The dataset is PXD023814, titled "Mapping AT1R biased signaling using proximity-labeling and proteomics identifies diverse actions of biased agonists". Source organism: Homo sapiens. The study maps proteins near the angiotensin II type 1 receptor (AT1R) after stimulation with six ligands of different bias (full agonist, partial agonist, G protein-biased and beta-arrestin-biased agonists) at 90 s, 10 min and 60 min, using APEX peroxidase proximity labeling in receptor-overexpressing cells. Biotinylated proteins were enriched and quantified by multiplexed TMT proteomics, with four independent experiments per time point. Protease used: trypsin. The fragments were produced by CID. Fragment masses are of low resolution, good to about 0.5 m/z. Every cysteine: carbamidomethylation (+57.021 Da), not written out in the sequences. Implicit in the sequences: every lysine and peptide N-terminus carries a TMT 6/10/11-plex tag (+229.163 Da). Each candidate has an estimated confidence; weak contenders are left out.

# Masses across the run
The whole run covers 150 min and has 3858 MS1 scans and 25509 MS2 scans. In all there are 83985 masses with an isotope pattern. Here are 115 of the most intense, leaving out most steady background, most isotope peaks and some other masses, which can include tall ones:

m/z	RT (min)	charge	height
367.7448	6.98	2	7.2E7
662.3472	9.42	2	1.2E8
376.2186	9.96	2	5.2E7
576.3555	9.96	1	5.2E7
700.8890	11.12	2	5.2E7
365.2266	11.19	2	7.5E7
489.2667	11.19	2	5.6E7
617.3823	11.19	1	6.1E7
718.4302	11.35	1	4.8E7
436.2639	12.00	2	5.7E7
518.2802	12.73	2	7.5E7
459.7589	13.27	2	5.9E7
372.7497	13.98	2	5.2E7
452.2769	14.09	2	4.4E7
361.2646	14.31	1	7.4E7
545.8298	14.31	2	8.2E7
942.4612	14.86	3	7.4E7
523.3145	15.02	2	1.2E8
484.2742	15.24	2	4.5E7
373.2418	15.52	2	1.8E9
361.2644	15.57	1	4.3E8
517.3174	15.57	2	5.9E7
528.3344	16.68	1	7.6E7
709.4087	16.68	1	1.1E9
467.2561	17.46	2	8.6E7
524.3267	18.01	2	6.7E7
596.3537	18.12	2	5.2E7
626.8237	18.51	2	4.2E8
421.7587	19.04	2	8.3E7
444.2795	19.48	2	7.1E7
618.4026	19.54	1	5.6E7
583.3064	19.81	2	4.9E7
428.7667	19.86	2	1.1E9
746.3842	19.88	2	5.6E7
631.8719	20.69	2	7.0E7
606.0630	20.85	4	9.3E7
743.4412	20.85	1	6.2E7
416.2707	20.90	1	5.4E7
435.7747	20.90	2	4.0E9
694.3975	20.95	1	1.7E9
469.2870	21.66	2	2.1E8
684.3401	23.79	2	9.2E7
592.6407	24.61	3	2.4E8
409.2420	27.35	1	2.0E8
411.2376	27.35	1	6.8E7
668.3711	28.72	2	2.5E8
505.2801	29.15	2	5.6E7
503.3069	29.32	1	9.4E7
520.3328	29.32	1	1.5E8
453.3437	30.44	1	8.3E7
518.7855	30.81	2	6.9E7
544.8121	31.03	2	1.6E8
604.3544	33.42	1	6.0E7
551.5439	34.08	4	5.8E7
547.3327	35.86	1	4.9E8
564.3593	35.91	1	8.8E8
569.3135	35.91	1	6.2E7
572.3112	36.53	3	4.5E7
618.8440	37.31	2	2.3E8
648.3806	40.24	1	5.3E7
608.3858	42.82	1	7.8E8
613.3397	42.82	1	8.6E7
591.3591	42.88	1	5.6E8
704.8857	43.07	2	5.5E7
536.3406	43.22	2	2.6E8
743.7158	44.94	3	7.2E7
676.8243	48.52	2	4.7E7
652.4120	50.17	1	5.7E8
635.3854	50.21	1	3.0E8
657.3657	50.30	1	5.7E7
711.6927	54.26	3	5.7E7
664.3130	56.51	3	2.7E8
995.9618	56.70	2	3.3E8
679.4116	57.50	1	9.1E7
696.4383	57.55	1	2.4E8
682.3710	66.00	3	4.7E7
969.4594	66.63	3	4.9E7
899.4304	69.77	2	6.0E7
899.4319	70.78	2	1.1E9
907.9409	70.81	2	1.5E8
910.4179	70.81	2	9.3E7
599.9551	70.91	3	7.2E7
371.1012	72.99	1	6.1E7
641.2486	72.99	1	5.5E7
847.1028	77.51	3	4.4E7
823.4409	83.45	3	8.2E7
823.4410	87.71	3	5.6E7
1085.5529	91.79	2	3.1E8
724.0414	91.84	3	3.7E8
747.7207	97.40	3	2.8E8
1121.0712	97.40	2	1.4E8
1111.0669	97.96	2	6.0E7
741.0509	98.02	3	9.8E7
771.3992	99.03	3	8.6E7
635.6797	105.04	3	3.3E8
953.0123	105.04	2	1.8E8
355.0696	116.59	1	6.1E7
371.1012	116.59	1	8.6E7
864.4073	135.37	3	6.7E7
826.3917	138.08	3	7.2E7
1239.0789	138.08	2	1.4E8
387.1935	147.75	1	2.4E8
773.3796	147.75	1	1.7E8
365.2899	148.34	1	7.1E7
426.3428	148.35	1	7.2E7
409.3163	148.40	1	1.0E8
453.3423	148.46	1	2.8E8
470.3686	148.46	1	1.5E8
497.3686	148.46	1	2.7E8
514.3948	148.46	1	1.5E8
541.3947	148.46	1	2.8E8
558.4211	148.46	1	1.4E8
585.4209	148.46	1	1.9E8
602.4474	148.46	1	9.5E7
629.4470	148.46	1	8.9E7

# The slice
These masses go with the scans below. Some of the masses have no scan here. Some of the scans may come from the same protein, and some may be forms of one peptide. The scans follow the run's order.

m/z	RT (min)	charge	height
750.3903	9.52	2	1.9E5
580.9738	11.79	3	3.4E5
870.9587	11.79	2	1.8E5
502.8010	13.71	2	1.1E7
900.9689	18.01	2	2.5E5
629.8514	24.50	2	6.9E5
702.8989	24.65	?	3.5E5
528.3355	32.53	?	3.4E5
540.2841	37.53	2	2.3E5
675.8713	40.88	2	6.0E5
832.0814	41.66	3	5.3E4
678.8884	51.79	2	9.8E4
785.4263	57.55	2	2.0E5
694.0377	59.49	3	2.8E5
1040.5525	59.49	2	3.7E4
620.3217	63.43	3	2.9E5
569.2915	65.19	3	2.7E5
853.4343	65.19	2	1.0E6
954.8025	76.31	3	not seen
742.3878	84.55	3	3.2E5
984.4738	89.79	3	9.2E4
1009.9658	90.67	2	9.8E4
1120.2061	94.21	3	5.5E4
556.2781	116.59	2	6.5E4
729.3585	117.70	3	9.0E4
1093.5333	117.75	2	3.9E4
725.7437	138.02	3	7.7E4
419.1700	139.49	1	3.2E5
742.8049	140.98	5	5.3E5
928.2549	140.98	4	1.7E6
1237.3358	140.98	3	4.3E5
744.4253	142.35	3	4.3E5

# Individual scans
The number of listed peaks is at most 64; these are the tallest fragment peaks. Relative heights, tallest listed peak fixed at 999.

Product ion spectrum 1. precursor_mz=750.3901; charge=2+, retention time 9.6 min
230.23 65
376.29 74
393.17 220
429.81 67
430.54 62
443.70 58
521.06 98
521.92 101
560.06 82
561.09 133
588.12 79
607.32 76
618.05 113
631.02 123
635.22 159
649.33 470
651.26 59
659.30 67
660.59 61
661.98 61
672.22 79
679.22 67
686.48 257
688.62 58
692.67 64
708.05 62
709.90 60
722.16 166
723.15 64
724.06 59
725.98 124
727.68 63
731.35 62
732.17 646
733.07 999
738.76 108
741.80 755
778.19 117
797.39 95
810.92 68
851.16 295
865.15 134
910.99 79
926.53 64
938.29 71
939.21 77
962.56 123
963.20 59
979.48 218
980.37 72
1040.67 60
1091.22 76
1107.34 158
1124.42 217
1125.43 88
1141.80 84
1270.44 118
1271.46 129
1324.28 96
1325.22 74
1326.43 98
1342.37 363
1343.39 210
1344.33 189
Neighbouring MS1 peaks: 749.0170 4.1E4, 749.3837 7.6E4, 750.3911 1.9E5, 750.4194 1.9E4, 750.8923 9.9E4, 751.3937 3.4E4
Identified fragments: 376.29: y1 +K | 649.33: y4 +SGE | 778.19: y5 +E | 865.15: y6 +S | 979.48: y7 +N | 393.17: b1 +Y | 521.06: b2 +Q | 635.22: b3 +N | 722.16: b4 +S | 851.16: b5 +E | 938.29: b6 +S | 1124.42: b8 +GE | 618.05: b3-17 | 607.32: a3 | 1107.34: y8 or b8-17 | 723.15: b4+i | 980.37: y7+i | 1125.43: b8+i
Leading candidate: YQNSESGEK (confident)
Source protein: Y-box-binding protein 1 (YBX1, P67809)

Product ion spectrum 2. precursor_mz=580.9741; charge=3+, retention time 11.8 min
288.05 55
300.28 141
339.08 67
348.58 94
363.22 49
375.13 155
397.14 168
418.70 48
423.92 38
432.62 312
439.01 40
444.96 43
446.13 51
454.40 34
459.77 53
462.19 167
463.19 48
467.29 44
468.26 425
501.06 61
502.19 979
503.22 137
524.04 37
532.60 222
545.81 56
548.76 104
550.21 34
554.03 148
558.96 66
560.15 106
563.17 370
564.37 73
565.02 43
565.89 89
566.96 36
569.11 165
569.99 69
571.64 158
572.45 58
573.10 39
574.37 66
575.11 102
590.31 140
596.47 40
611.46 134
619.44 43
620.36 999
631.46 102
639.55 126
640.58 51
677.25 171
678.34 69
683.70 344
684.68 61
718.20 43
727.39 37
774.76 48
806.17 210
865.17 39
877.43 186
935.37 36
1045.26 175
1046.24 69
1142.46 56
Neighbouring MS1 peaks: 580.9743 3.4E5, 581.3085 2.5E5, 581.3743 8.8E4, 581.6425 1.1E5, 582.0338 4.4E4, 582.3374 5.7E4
Identified fragments: 288.05: y2 +LR | 375.13: y3 +S | 462.19: y4 +S | 590.31: y5 +Q | 677.25: y6 +S | 339.08: y6^2 | 806.17: y7 +E | 877.43: y8 +A | 1142.46: y11 +PPA | 571.64: y11^2 | 620.36: y12^2 +P | 502.19: b3 +GSQ | 300.28: b4^2 +P | 348.58: b5^2 +P | 397.14: b6^2 +P | 432.62: b7^2 +A | 935.37: b8 +A | 468.26: b8^2 | 532.60: b9^2 +E | 683.70: b12^2 +SQS | 727.39: b13^2 +S | 611.46: y12-18^2 | 631.46: b11-18^2 | 563.17: y11-18^2 or y11-17^2 | 575.11: p-18^3 | 463.19: y4+i | 503.22: b3+i
Leading candidate: GSQPPPAAESQSSLR (confident)
Source protein: Band 4.1-like protein 2 (EPB41L2, O43491)

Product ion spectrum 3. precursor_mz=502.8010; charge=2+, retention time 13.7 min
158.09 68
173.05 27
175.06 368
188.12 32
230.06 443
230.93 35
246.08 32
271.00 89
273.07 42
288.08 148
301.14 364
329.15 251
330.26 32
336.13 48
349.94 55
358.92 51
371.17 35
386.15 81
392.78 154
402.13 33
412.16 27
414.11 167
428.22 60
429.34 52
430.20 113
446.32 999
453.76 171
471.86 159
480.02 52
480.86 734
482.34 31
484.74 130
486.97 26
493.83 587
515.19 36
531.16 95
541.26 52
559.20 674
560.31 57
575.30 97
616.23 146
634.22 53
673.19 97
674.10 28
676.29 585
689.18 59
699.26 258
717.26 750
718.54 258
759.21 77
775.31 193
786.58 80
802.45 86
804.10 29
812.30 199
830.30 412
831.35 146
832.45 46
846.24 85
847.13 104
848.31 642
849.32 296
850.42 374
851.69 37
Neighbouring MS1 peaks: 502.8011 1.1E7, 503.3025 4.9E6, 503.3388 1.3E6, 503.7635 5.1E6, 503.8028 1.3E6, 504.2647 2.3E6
Identified fragments: 175.06: y1 +R | 288.08: y2 +I | 446.32: y4 +GT | 575.30: y5 +E | 676.29: y6 +T | 329.15: b1 +V | 430.20: b2 +T | 559.20: b3 +E | 616.23: b4 +G | 717.26: b5 +T | 830.30: b6 +I | 271.00: y2-17 | 371.17: y3-18 | 428.22: y4-18 | 412.16: b2-18 | 541.26: b3-18 | 699.26: b5-18 | 812.30: b6-18 | 301.14: a1 | 402.13: a2 | 531.16: a3 | 493.83: p-18^2 | 560.31: b3+i | 831.35: b6+i
Leading candidate: VTEGTIR (confident)
Source protein: Band 4.1-like protein 2 (EPB41L2, O43491)

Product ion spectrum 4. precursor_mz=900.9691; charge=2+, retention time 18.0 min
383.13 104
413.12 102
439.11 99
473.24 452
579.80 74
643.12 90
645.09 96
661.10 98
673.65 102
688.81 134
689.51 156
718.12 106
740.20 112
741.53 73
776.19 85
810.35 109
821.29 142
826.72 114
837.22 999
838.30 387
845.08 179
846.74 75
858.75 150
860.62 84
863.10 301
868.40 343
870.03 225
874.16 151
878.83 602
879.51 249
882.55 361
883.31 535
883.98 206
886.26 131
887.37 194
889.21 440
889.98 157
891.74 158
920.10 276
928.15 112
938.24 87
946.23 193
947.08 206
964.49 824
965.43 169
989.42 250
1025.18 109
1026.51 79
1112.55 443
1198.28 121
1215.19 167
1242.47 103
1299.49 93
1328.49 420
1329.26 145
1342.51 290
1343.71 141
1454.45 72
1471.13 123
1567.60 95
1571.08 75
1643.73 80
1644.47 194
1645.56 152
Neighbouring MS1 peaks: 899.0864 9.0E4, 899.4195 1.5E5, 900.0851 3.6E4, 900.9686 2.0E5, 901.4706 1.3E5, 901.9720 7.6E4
Identified fragments: 473.24: y5 | 643.12: y7 +GI | 740.20: y8 +P | 837.22: y9 +P | 938.24: y10 +T | 1025.18: y11 +S | 1112.55: y12 +S | 1342.51: y14 +TE | 776.19: b5 | 863.10: b6 +S | 964.49: b7 +T | 1328.49: b11 | 845.08: b6-18 | 946.23: b7-18 | 1198.28: b10-17 | 661.10: a4 | 1454.45: a13 | 891.74: p-18^2 | 838.30: y9+i | 965.43: b7+i | 1343.71: y14+i
Leading candidate: TQTESSTPPGIPGGSR (confident)
Source protein: 3-phosphoinositide-dependent protein kinase 1 (PDPK1, O15530) (or a close relative)

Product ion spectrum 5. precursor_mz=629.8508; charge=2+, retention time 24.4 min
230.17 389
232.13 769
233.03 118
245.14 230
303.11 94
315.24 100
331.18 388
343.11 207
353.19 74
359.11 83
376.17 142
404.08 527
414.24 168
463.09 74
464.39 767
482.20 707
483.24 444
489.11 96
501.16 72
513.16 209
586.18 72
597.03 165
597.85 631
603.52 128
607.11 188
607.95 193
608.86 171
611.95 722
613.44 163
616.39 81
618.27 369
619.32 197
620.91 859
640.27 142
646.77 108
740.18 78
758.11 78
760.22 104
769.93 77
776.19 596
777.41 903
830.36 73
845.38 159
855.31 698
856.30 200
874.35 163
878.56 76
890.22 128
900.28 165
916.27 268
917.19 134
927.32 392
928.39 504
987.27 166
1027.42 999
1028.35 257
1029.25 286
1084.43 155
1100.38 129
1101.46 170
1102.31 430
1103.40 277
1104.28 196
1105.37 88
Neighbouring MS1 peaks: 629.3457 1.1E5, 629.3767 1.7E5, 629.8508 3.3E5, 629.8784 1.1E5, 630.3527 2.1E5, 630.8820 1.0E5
Identified fragments: 232.13: y2 +GR | 404.08: y4 +GD | 845.38: y8 | 916.27: y9 +A | 343.11: b1 +I | 414.24: b2 +A | 513.16: b3 +V | 740.18: b5 +VQ | 855.31: b6 +D | 1027.42: b8 +GD | 1084.43: b9 +G | 501.16: y5-18 | 315.24: a1 or y6-18^2 | 620.91: p-18^2 | 856.30: b6+i | 917.19: y9+i | 1028.35: b8+i
Leading candidate: IAVVQDGDGR (confident)
Source protein: Band 4.1-like protein 2 (EPB41L2, O43491)

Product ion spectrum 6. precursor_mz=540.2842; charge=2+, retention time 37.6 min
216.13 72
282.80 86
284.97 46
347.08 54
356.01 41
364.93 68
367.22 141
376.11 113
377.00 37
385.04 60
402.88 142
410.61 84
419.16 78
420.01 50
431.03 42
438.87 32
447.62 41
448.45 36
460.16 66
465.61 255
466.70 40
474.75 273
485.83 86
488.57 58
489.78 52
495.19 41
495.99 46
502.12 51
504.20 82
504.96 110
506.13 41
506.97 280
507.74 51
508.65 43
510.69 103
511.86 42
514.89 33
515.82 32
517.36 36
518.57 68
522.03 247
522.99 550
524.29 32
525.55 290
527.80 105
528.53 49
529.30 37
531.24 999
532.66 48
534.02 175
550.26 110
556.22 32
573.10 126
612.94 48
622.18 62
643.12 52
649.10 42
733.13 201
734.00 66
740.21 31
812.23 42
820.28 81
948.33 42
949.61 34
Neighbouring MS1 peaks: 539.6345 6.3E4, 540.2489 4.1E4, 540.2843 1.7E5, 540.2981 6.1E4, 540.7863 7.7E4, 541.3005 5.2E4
Identified fragments: 347.08: y3 +SQL | 506.97: y4 +C | 460.16: b2 +TE | 573.10: b3 +I | 733.13: b4 +C | 820.28: b5 +S | 948.33: b6 +Q | 531.24: p-18^2 | 734.00: b4+i
Leading candidate: TEICSQL (probable)
Source protein: STEAP1 protein (STEAP1, Q9UHE8)

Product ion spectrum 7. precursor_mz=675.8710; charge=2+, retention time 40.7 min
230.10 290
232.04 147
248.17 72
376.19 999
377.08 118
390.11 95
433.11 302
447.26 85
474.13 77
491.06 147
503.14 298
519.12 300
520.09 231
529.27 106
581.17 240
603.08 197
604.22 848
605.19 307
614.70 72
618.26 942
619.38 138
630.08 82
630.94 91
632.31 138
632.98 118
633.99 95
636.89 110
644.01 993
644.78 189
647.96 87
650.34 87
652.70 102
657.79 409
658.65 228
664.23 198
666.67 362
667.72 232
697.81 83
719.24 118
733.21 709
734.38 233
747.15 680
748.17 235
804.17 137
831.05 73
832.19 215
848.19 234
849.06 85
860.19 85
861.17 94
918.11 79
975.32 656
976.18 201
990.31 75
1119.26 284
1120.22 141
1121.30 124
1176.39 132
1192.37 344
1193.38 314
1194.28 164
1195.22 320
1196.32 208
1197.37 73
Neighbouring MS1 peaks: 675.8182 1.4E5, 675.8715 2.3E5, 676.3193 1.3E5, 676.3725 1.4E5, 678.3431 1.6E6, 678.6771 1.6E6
Identified fragments: 376.19: y1 +K | 618.26: y3 +IE | 848.19: y5 +DD | 390.11: b1 +C | 503.14: b2 +L | 975.32: b6 | 733.21: y4 or b4 | 666.67: p-18^2 | 377.08: y1+i | 619.38: y3+i | 849.06: y5+i | 976.18: b6+i
Leading candidate: CLDDIEK (possible)
Source protein: Dystrophin (DMD, P11532), if the peptide is right

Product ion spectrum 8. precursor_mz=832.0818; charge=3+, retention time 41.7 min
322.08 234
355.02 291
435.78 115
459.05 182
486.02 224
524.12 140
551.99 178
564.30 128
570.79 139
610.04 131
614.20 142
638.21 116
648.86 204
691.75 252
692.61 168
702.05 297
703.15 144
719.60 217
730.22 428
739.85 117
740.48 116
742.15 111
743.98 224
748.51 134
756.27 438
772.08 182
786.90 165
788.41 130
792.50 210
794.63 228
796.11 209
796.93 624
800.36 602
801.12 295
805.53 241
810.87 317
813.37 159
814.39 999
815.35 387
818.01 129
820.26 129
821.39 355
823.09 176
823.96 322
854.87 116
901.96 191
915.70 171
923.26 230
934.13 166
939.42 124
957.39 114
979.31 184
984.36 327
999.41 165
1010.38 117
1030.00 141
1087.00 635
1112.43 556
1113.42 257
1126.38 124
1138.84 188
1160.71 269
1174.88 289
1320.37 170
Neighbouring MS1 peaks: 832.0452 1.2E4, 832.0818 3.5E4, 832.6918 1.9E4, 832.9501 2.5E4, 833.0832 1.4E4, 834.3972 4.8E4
Identified fragments: 322.08: y2 +FR | 564.30: y4 +EL | 984.36: y7 +EYQ | 1112.43: y8 +Q | 486.02: b2 +QQ | 614.20: b3 +Q | 742.15: b4 +Q | 1126.38: b7 +QQQ | 691.75: b9^2 +QQ | 756.27: b10^2 +Q | 820.26: b11^2 +E | 901.96: b12^2 +Y | 1087.00: b15^2 +QEL | 1160.71: b16^2 +F | 1113.42: y8+i
Leading candidate: QQQQQQQQQQEYQELFR (probable)
Source protein: Serine/threonine-protein kinase SIK3 (SIK3, Q9Y2K2)

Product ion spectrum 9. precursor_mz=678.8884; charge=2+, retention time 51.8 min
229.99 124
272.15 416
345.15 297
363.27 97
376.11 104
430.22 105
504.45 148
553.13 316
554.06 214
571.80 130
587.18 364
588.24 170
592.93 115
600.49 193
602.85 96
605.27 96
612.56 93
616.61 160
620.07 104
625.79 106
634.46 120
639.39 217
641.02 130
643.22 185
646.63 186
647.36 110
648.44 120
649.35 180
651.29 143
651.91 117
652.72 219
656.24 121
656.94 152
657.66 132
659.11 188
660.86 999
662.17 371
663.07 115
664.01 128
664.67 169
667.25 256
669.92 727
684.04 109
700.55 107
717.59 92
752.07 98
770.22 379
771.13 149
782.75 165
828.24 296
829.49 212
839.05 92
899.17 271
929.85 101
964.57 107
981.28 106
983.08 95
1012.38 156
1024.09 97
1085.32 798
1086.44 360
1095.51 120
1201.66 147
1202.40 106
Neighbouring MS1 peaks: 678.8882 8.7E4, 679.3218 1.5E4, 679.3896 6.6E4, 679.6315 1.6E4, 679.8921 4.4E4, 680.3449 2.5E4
Identified fragments: 770.22: y8 | 899.17: y9 +E | 1012.38: y10 +L | 345.15: b1 +D | 587.18: b3 +LE | 828.24: b6 +LGA | 1095.51: b9 +PVA | 430.22: a2 | 669.92: p-18^2 | 588.24: b3+i | 771.13: y8+i
Leading candidate: DLELGAPVASR (confident)
Source protein: Protein Shroom3 (SHROOM3, Q8TF72)

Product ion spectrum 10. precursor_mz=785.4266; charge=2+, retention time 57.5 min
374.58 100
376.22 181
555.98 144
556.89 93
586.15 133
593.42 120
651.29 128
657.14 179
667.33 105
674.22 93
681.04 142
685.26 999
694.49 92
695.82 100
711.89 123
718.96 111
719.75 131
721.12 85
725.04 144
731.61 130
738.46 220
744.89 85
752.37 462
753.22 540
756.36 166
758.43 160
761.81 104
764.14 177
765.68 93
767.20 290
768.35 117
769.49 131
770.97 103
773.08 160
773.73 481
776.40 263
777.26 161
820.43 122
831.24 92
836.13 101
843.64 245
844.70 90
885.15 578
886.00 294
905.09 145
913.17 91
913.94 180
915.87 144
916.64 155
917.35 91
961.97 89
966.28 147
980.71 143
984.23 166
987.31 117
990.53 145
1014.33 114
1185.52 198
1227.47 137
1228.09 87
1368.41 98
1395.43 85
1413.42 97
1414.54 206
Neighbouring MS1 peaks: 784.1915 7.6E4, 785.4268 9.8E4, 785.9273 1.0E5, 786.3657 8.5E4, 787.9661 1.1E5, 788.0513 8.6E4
Identified fragments: 555.98: y5 | 685.26: y6 +E | 913.17: y8 +ID | 984.23: y9 +A | 1227.47: y11 +NE | 586.15: b3 +INE | 657.14: b4 +A | 885.15: b6 +ID | 1014.33: b7 +E | 1185.52: b9 +GN | 1395.43: b11 +PL | 752.37: b5-18 | 753.22: b5-17 | 776.40: p-18^2 | 886.00: b6+i
Leading candidate: INEAIDEGNPLR (confident)
Source protein: Ras GTPase-activating-like protein IQGAP2 (IQGAP2, Q13576)

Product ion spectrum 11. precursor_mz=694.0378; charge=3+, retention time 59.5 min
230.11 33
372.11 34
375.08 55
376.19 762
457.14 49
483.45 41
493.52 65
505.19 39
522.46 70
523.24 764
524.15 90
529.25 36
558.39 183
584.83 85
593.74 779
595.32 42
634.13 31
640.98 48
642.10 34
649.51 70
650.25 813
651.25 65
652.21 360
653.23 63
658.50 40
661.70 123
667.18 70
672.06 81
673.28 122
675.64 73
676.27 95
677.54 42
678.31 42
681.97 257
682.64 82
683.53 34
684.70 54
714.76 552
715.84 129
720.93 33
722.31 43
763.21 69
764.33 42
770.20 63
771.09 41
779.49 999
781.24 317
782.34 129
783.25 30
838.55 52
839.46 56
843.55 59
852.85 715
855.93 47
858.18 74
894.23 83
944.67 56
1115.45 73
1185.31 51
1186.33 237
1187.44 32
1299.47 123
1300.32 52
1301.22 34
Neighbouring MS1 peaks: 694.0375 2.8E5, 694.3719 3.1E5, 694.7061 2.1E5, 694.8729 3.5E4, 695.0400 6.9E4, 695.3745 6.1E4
Identified fragments: 376.19: y1 +K | 523.24: y2 +F | 652.21: y3 +E | 781.24: y4 +E | 894.23: y5 +L | 676.27: y9^2 | 457.14: b2 +VQ | 673.28: b4 +SE | 858.18: b6 +GQ | 1115.45: b8 +QE | 558.39: b8^2 | 1186.33: b9 +A | 593.74: b9^2 | 1299.47: b10 +L | 650.25: b10^2 | 714.76: b11^2 +E | 779.49: b12^2 +E | 852.85: b13^2 +F | 505.19: y2-18 | 634.13: y3-18 | 763.21: y4-18 | 584.83: b9-18^2 | 524.15: y2+i | 653.23: y3+i | 782.34: y4+i | 1187.44: b9+i | 1300.32: b10+i
Leading candidate: VQSEGQQEALEEFK (confident)
Source protein: Phospholipid-transporting ATPase ABCA3 (ABCA3, Q99758)

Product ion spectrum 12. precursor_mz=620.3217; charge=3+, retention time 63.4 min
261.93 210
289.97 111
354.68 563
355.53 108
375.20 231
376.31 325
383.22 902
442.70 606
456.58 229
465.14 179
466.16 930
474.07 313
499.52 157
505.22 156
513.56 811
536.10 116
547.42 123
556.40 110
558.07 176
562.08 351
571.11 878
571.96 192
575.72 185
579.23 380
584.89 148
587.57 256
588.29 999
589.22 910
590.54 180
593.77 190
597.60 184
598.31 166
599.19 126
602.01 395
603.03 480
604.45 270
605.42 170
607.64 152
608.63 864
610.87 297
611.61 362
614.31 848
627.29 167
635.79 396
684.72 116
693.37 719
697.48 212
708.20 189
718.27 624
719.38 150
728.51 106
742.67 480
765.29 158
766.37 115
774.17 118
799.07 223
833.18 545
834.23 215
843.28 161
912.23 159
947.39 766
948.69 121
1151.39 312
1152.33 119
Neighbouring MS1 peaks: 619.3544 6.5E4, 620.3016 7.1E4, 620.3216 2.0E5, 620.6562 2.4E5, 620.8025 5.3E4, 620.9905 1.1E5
Identified fragments: 261.93: y2 +SR | 375.20: y3 +I | 589.22: y5 +DV | 718.27: y6 +E | 833.18: y7 +D | 947.39: y8 +N | 1151.39: y10 +GF | 697.48: y12^2 +LE | 466.16: b2 +VH | 579.23: b3 +L | 289.97: b3^2 | 708.20: b4 +E | 354.68: b4^2 | 765.29: b5 +G | 383.22: b5^2 | 456.58: b6^2 +F | 513.56: b7^2 +N | 571.11: b8^2 +D | 635.79: b9^2 +E | 693.37: b10^2 +D | 742.67: b11^2 +V | 843.28: b13^2 +IS | 465.14: y8-18^2 | 474.07: y8^2 or y4 | 614.31: p-18^3 | 719.38: y6+i | 834.23: y7+i | 1152.33: y10+i
Leading candidate: VHLEGFNDEDVISR (confident)
Source protein: Afadin- and alpha-actinin-binding protein (SSX2IP, Q9Y2D8)

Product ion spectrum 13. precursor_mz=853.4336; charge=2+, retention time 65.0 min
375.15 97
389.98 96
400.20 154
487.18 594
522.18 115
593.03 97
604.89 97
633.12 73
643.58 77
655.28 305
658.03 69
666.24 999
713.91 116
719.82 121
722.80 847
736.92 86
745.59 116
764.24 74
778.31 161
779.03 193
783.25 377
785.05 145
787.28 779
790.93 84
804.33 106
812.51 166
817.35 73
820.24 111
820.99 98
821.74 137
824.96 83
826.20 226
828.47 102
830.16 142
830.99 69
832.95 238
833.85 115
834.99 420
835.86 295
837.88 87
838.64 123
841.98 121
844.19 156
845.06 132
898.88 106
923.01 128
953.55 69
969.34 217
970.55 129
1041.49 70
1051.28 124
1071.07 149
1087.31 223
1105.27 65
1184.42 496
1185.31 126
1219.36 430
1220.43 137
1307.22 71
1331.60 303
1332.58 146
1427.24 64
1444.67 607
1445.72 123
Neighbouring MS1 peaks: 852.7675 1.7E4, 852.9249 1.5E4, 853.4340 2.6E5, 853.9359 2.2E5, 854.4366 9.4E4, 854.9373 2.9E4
Identified fragments: 375.15: y3 +LEN | 522.18: y4 +F | 1051.28: y9 | 1219.36: y11 +PA | 400.20: b2 +GL | 487.18: b3 +S | 655.28: b5 +PA | 783.25: b6 +Q | 969.34: b8 +AD | 1184.42: b10 +SQ | 1331.60: b11 +F | 1444.67: b12 +L | 633.12: y5-17 | 1105.27: y10-17 | 844.19: p-18^2 | 1185.31: b10+i | 1220.43: y11+i | 1332.58: b11+i | 1445.72: b12+i
Leading candidate: GLSPAQADSQFLEN (confident)
Source protein: Band 4.1-like protein 2 (EPB41L2, O43491)

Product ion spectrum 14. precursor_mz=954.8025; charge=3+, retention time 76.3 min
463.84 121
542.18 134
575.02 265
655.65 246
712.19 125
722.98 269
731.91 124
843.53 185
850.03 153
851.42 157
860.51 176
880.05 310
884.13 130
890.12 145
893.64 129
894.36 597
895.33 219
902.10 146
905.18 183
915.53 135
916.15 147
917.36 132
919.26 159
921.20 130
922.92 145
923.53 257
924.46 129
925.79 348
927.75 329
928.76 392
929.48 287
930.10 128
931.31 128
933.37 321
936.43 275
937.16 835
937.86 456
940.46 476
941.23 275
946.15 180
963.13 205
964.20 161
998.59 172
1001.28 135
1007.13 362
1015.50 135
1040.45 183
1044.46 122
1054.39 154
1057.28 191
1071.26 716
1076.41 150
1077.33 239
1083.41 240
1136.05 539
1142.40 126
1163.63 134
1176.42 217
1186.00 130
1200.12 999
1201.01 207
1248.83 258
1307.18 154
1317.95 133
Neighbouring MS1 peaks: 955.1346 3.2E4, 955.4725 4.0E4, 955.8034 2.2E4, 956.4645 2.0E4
Identified fragments: 1076.41: y9 | 1083.41: b8 | 894.36: b14^2 | 1007.13: b16^2 +IL | 1071.26: b17^2 +Q | 1136.05: b18^2 +E | 1163.63: b9-17 | 1200.12: y21^2 or b19^2 | 1248.83: y22^2 or b20^2
Leading candidate: HPVTGQFSPENSEFILQEEPNPH (probable)
Source protein: Pleckstrin homology domain-containing family A member 7 (PLEKHA7, Q6IQ23)

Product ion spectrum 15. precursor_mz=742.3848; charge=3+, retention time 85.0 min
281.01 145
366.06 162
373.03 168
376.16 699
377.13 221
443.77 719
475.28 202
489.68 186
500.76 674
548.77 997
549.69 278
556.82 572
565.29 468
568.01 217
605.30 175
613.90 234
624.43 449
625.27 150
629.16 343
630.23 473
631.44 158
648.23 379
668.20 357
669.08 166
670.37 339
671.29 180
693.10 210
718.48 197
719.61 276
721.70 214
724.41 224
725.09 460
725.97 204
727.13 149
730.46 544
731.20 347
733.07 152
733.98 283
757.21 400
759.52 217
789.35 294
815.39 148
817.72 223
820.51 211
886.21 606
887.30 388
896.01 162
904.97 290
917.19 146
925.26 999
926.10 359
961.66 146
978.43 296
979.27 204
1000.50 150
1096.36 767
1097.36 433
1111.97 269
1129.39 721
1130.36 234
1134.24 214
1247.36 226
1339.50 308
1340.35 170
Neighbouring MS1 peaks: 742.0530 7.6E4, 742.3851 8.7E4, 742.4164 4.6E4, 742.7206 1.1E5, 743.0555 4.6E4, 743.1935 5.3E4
Identified fragments: 886.21: y7 | 443.77: y7^2 | 1096.36: y9 +PL | 548.77: y9^2 | 629.16: b4 | 757.21: b5 +Q | 1129.39: b8 +NEE | 565.29: b8^2 | 613.90: b9^2 +P | 1339.50: b10 +L | 670.37: b10^2 | 904.97: b14^2 | 896.01: b14-18^2 | 500.76: y8^2 or b7^2 | 887.30: y7+i | 1097.36: y9+i | 1130.36: b8+i | 1340.35: b10+i
Leading candidate: TQGLQNEEPLPEGWEIR (probable)
Source protein: NEDD4-like E3 ubiquitin-protein ligase WWP1 (WWP1, Q9H0M0)

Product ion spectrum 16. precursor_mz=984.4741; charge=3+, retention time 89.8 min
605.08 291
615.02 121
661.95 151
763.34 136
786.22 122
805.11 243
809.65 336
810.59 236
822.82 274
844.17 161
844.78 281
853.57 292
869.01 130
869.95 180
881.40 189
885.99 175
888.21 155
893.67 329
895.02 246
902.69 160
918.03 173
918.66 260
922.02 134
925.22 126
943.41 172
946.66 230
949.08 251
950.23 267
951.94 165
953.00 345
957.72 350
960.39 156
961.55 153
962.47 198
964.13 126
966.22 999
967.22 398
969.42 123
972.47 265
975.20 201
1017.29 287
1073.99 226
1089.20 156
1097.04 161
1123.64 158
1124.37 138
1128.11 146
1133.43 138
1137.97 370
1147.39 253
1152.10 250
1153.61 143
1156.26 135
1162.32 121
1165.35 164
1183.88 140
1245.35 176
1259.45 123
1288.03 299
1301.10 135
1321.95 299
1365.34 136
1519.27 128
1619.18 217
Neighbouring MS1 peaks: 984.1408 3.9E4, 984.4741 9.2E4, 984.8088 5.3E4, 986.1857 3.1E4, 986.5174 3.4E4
Identified fragments: 605.08: y3 +NDK | 805.11: y5 +EA | 1245.35: y9 | 1156.26: b8 | 1519.27: b11 +FTD | 809.65: b12^2 +V | 902.69: b14^2 +SV | 1137.97: b18^2 | 1288.03: b21^2 +AND | 893.67: b14-18^2 | 943.41: b15-18^2
Leading candidate: DQM(+15.99)YSDGNFTDVSVVEIEANDK at M+1 (likely)
Source protein: Interleukin-6 receptor subunit beta (IL6ST, P40189), if the peptide is right

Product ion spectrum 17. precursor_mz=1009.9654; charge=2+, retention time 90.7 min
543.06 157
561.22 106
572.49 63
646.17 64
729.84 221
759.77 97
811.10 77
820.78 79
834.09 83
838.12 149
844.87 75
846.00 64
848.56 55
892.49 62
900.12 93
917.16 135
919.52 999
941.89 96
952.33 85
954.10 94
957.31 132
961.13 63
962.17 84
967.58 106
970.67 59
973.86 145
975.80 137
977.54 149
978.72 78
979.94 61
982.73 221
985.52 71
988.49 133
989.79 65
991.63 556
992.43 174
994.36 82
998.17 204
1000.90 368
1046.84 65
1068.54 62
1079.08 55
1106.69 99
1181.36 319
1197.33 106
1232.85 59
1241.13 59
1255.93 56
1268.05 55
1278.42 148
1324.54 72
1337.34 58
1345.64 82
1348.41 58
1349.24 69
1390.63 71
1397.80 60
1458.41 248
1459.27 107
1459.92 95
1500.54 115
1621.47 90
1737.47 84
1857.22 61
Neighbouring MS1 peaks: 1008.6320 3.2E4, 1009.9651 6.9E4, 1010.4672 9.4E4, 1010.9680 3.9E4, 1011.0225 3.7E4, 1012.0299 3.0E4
Identified fragments: 561.22: y4 | 838.12: y6 +NY | 1337.34: y10 | 1500.54: y11 +Y | 811.10: b5 | 1068.54: b7 +EQ | 1181.36: b8 +I | 1458.41: b10 +NY | 1621.47: b11 +Y | 543.06: y4-18 | 1278.42: b9-17 | 1000.90: p-18^2 | 1459.27: b10+i
Leading candidate: AAFYEEQINYYDTY (confident)
Source protein: Ras GTPase-activating-like protein IQGAP2 (IQGAP2, Q13576)

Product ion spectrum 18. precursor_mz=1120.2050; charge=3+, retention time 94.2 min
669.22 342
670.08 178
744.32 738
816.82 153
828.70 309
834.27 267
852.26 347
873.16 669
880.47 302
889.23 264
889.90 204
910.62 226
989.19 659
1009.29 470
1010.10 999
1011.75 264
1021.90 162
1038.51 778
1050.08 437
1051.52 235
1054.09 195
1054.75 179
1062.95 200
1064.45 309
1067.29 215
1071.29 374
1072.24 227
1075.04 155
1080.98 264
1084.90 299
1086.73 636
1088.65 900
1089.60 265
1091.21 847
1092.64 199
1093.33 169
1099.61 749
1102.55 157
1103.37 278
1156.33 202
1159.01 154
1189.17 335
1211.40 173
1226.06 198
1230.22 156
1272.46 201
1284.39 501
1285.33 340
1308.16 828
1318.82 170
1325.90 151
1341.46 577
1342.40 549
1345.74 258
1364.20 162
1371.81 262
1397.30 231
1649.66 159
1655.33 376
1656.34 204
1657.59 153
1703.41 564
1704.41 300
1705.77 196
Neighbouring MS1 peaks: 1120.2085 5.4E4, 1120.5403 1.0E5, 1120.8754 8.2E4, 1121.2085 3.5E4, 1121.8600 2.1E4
Identified fragments: 669.22: y5 | 873.16: y7 +GF | 1655.33: y14 | 1009.29: y18^2 | 1159.01: y22^2 | 1308.16: y26^2 | 1371.81: y27^2 +Q | 744.32: b5 | 1156.33: b11 | 1284.39: b12 +Q | 1341.46: b13 +G | 816.82: b16^2 +PPP | 852.26: b17^2 +A | 1021.90: b20^2 +PQL | 1272.46: b25^2 | 1345.74: b26^2 +F | 1062.95: b21-18^2 | 670.08: y5+i | 1285.33: b12+i | 1342.40: b13+i | 1656.34: y14+i
Leading candidate: GEAEQPGGSGGQGPPPAPQLTETLGFYESDR (probable)
Source protein: Transmembrane anterior posterior transformation protein 1 homolog (TAPT1, Q6NXT6)

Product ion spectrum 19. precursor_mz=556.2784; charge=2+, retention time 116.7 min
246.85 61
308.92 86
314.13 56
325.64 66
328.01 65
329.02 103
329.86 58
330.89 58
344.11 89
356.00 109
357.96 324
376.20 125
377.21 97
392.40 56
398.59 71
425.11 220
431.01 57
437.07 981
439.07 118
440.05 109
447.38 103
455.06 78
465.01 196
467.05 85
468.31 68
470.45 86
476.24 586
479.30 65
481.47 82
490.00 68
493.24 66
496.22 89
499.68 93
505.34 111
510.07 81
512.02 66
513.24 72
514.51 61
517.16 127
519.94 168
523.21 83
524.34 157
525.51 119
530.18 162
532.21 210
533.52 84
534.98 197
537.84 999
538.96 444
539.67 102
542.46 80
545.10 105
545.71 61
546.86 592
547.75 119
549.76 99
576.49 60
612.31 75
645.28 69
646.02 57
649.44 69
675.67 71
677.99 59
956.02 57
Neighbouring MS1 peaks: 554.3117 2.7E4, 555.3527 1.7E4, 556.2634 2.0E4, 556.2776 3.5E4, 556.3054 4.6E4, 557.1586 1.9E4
Identified fragments: no ion series assigned
Leading candidate: unknown

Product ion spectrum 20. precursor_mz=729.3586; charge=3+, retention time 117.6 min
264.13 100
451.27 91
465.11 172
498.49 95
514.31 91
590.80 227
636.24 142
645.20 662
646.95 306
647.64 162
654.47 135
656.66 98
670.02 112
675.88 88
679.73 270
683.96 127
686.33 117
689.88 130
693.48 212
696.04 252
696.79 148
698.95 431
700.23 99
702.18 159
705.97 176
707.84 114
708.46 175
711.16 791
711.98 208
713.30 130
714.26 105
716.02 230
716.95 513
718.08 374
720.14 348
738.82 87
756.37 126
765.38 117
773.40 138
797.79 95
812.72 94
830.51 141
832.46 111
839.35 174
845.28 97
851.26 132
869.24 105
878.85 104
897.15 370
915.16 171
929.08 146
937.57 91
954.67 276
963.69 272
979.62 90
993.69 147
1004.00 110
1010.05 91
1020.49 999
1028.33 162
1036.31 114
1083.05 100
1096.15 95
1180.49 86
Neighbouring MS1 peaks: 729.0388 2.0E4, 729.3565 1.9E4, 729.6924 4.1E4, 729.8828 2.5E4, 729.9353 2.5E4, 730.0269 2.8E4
Identified fragments: 897.15: y7 | 773.40: b5 | 1028.33: b8 +GVV | 963.69: b15^2 | 1020.49: b16^2 +I | 645.20: b4 or b10^2
Leading candidate: DTAQQGVVNFPYDDFIQ (probable)
Source protein: Sorcin (SRI, P30626)

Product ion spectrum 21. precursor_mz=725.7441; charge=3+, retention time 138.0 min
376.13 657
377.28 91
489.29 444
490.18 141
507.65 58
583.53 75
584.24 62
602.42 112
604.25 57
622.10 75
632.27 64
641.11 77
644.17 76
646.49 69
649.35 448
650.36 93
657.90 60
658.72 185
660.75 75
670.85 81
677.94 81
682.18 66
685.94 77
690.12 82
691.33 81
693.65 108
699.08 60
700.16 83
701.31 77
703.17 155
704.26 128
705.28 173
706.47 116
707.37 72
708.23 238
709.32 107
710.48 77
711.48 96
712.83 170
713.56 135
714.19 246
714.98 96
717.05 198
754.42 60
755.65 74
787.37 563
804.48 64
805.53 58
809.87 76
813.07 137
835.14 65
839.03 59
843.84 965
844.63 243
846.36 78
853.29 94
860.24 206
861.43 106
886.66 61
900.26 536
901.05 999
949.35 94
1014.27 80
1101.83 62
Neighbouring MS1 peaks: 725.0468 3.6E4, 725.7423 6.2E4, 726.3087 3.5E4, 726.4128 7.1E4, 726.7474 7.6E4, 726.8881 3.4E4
Identified fragments: 376.13: y1 +K | 489.29: y2 +I | 602.42: y3 +L | 860.24: y5 +EE | 1014.27: b7 | 507.65: b7^2 | 658.72: b10^2 +STI | 787.37: b12^2 +EE | 843.84: b13^2 +L | 900.26: b14^2 +I | 584.24: y3-18 | 649.35: b10-18^2 | 377.28: y1+i | 490.18: y2+i | 861.43: y5+i
Leading candidate: GEEQVELSTIEELIK (confident)
Source protein: Phospholipid transfer protein C2CD2L (C2CD2L, O14523)

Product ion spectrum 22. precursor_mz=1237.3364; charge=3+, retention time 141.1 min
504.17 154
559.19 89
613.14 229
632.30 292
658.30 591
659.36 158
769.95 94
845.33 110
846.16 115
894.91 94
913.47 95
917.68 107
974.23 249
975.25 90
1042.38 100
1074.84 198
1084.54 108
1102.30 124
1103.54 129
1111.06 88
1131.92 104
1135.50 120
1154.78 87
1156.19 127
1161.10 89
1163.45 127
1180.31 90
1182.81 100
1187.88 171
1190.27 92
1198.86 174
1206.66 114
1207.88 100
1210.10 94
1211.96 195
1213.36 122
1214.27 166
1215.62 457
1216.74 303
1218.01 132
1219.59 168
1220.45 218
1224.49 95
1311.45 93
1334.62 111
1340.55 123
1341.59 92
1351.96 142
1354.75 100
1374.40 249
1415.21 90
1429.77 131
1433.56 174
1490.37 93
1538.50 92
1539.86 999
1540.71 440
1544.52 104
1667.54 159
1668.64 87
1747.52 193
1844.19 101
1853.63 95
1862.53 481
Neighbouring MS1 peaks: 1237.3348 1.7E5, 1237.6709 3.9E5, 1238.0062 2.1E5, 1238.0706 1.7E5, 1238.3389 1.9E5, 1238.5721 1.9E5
Identified fragments: 504.17: y2 +QK | 632.30: y4 +GA | 845.33: y6 +NV | 1215.62: y9 +IQE | 1334.62: y24^2 | 559.19: b3 +EEA | 658.30: b4 +V | 1042.38: b8 | 1198.86: b22^2 | 1490.37: b27^2 | 1539.86: b28^2 +V | 1084.54: y8-18 | 659.36: b4+i | 1216.74: y9+i
Leading candidate: EEAVPEASPVTQAGASVITVETVIQENVGAQK (probable)
Source protein: Band 4.1-like protein 2 (EPB41L2, O43491)

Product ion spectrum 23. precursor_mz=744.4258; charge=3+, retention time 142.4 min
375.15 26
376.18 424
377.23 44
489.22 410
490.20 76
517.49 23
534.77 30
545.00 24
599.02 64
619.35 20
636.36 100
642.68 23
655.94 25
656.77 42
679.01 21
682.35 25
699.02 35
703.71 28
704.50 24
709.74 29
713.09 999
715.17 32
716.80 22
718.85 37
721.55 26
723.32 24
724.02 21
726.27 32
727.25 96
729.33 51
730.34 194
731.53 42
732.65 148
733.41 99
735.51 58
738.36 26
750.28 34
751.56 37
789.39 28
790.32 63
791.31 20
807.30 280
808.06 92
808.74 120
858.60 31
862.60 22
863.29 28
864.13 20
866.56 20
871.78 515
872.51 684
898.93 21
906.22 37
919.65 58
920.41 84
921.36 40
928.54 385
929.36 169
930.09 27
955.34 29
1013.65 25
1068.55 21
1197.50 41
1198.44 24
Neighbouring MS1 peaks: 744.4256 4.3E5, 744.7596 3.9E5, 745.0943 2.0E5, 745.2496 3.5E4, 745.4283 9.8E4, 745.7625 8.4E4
Identified fragments: 376.18: y1 +K | 489.22: y2 +I | 636.36: y3 +F | 750.28: y4 +N | 807.30: y5 +G | 920.41: y6 +I | 730.34: b4 | 955.34: b6 +PQ | 1068.55: b7 +L | 534.77: b7^2 | 1197.50: b8 +E | 713.09: b10^2 +NI | 871.78: b13^2 +GNF | 928.54: b14^2 +I | 619.35: y3-17 | 732.65: b11-18^2 or b11-17^2 | 377.23: y1+i | 490.20: y2+i | 731.53: b4+i | 921.36: y6+i | 1198.44: b8+i
Leading candidate: SLNWPQLENIGNFIK (confident)
Source protein: Calponin-3 (CNN3, Q15417)

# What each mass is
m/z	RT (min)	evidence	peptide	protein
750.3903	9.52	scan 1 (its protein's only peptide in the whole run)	YQNSESGEK	YBX1 (rests on one peptide)
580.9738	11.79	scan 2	GSQPPPAAESQSSLR	EPB41L2
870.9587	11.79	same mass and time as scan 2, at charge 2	GSQPPPAAESQSSLR	EPB41L2
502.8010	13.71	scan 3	VTEGTIR	EPB41L2
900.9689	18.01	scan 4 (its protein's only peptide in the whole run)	TQTESSTPPGIPGGSR	PDPK1 (or a close relative) (rests on one peptide)
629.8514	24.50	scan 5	IAVVQDGDGR	EPB41L2
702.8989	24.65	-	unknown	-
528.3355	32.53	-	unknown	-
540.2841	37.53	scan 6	TEICSQL	STEAP1
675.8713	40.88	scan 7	CLDDIEK (only a guess)	DMD, if the peptide is right
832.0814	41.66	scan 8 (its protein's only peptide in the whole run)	QQQQQQQQQQEYQELFR	SIK3 (rests on one peptide)
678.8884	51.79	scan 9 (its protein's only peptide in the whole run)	DLELGAPVASR	SHROOM3 (rests on one peptide)
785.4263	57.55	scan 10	INEAIDEGNPLR	IQGAP2
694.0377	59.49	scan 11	VQSEGQQEALEEFK	ABCA3
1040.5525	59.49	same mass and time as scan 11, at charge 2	VQSEGQQEALEEFK	ABCA3
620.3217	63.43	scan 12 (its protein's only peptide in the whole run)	VHLEGFNDEDVISR	SSX2IP (rests on one peptide)
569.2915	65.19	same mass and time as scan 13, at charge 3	GLSPAQADSQFLEN	EPB41L2
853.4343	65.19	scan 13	GLSPAQADSQFLEN	EPB41L2
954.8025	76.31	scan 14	HPVTGQFSPENSEFILQEEPNPH	PLEKHA7
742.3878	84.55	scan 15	TQGLQNEEPLPEGWEIR	WWP1
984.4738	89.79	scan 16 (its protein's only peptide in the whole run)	DQM(+15.99)YSDGNFTDVSVVEIEANDK at M+1 (uncertain)	IL6ST, if the peptide is right (rests on one peptide)
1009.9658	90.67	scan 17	AAFYEEQINYYDTY	IQGAP2
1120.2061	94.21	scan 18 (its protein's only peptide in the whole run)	GEAEQPGGSGGQGPPPAPQLTETLGFYESDR	TAPT1 (rests on one peptide)
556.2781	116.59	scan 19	unknown	-
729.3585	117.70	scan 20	DTAQQGVVNFPYDDFIQ	SRI
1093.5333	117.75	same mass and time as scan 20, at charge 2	DTAQQGVVNFPYDDFIQ	SRI
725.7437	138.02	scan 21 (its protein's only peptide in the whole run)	GEEQVELSTIEELIK	C2CD2L (rests on one peptide)
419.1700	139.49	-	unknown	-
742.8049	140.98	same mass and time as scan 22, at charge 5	EEAVPEASPVTQAGASVITVETVIQENVGAQK	EPB41L2
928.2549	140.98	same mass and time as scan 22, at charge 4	EEAVPEASPVTQAGASVITVETVIQENVGAQK	EPB41L2
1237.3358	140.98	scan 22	EEAVPEASPVTQAGASVITVETVIQENVGAQK	EPB41L2
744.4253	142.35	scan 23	SLNWPQLENIGNFIK	CNN3

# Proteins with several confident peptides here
- Scans 2, 3, 5, 13 and 22: 5 peptides of Band 4.1-like protein 2 (EPB41L2, O43491). These scans cover residues 46-60, 384-397, 584-593, 762-768 and 791-822 of its 1005 residues.
- Scans 10 and 17: 2 peptides of Ras GTPase-activating-like protein IQGAP2 (IQGAP2, Q13576). These scans cover residues 460-471 and 1432-1445 of its 1575 residues.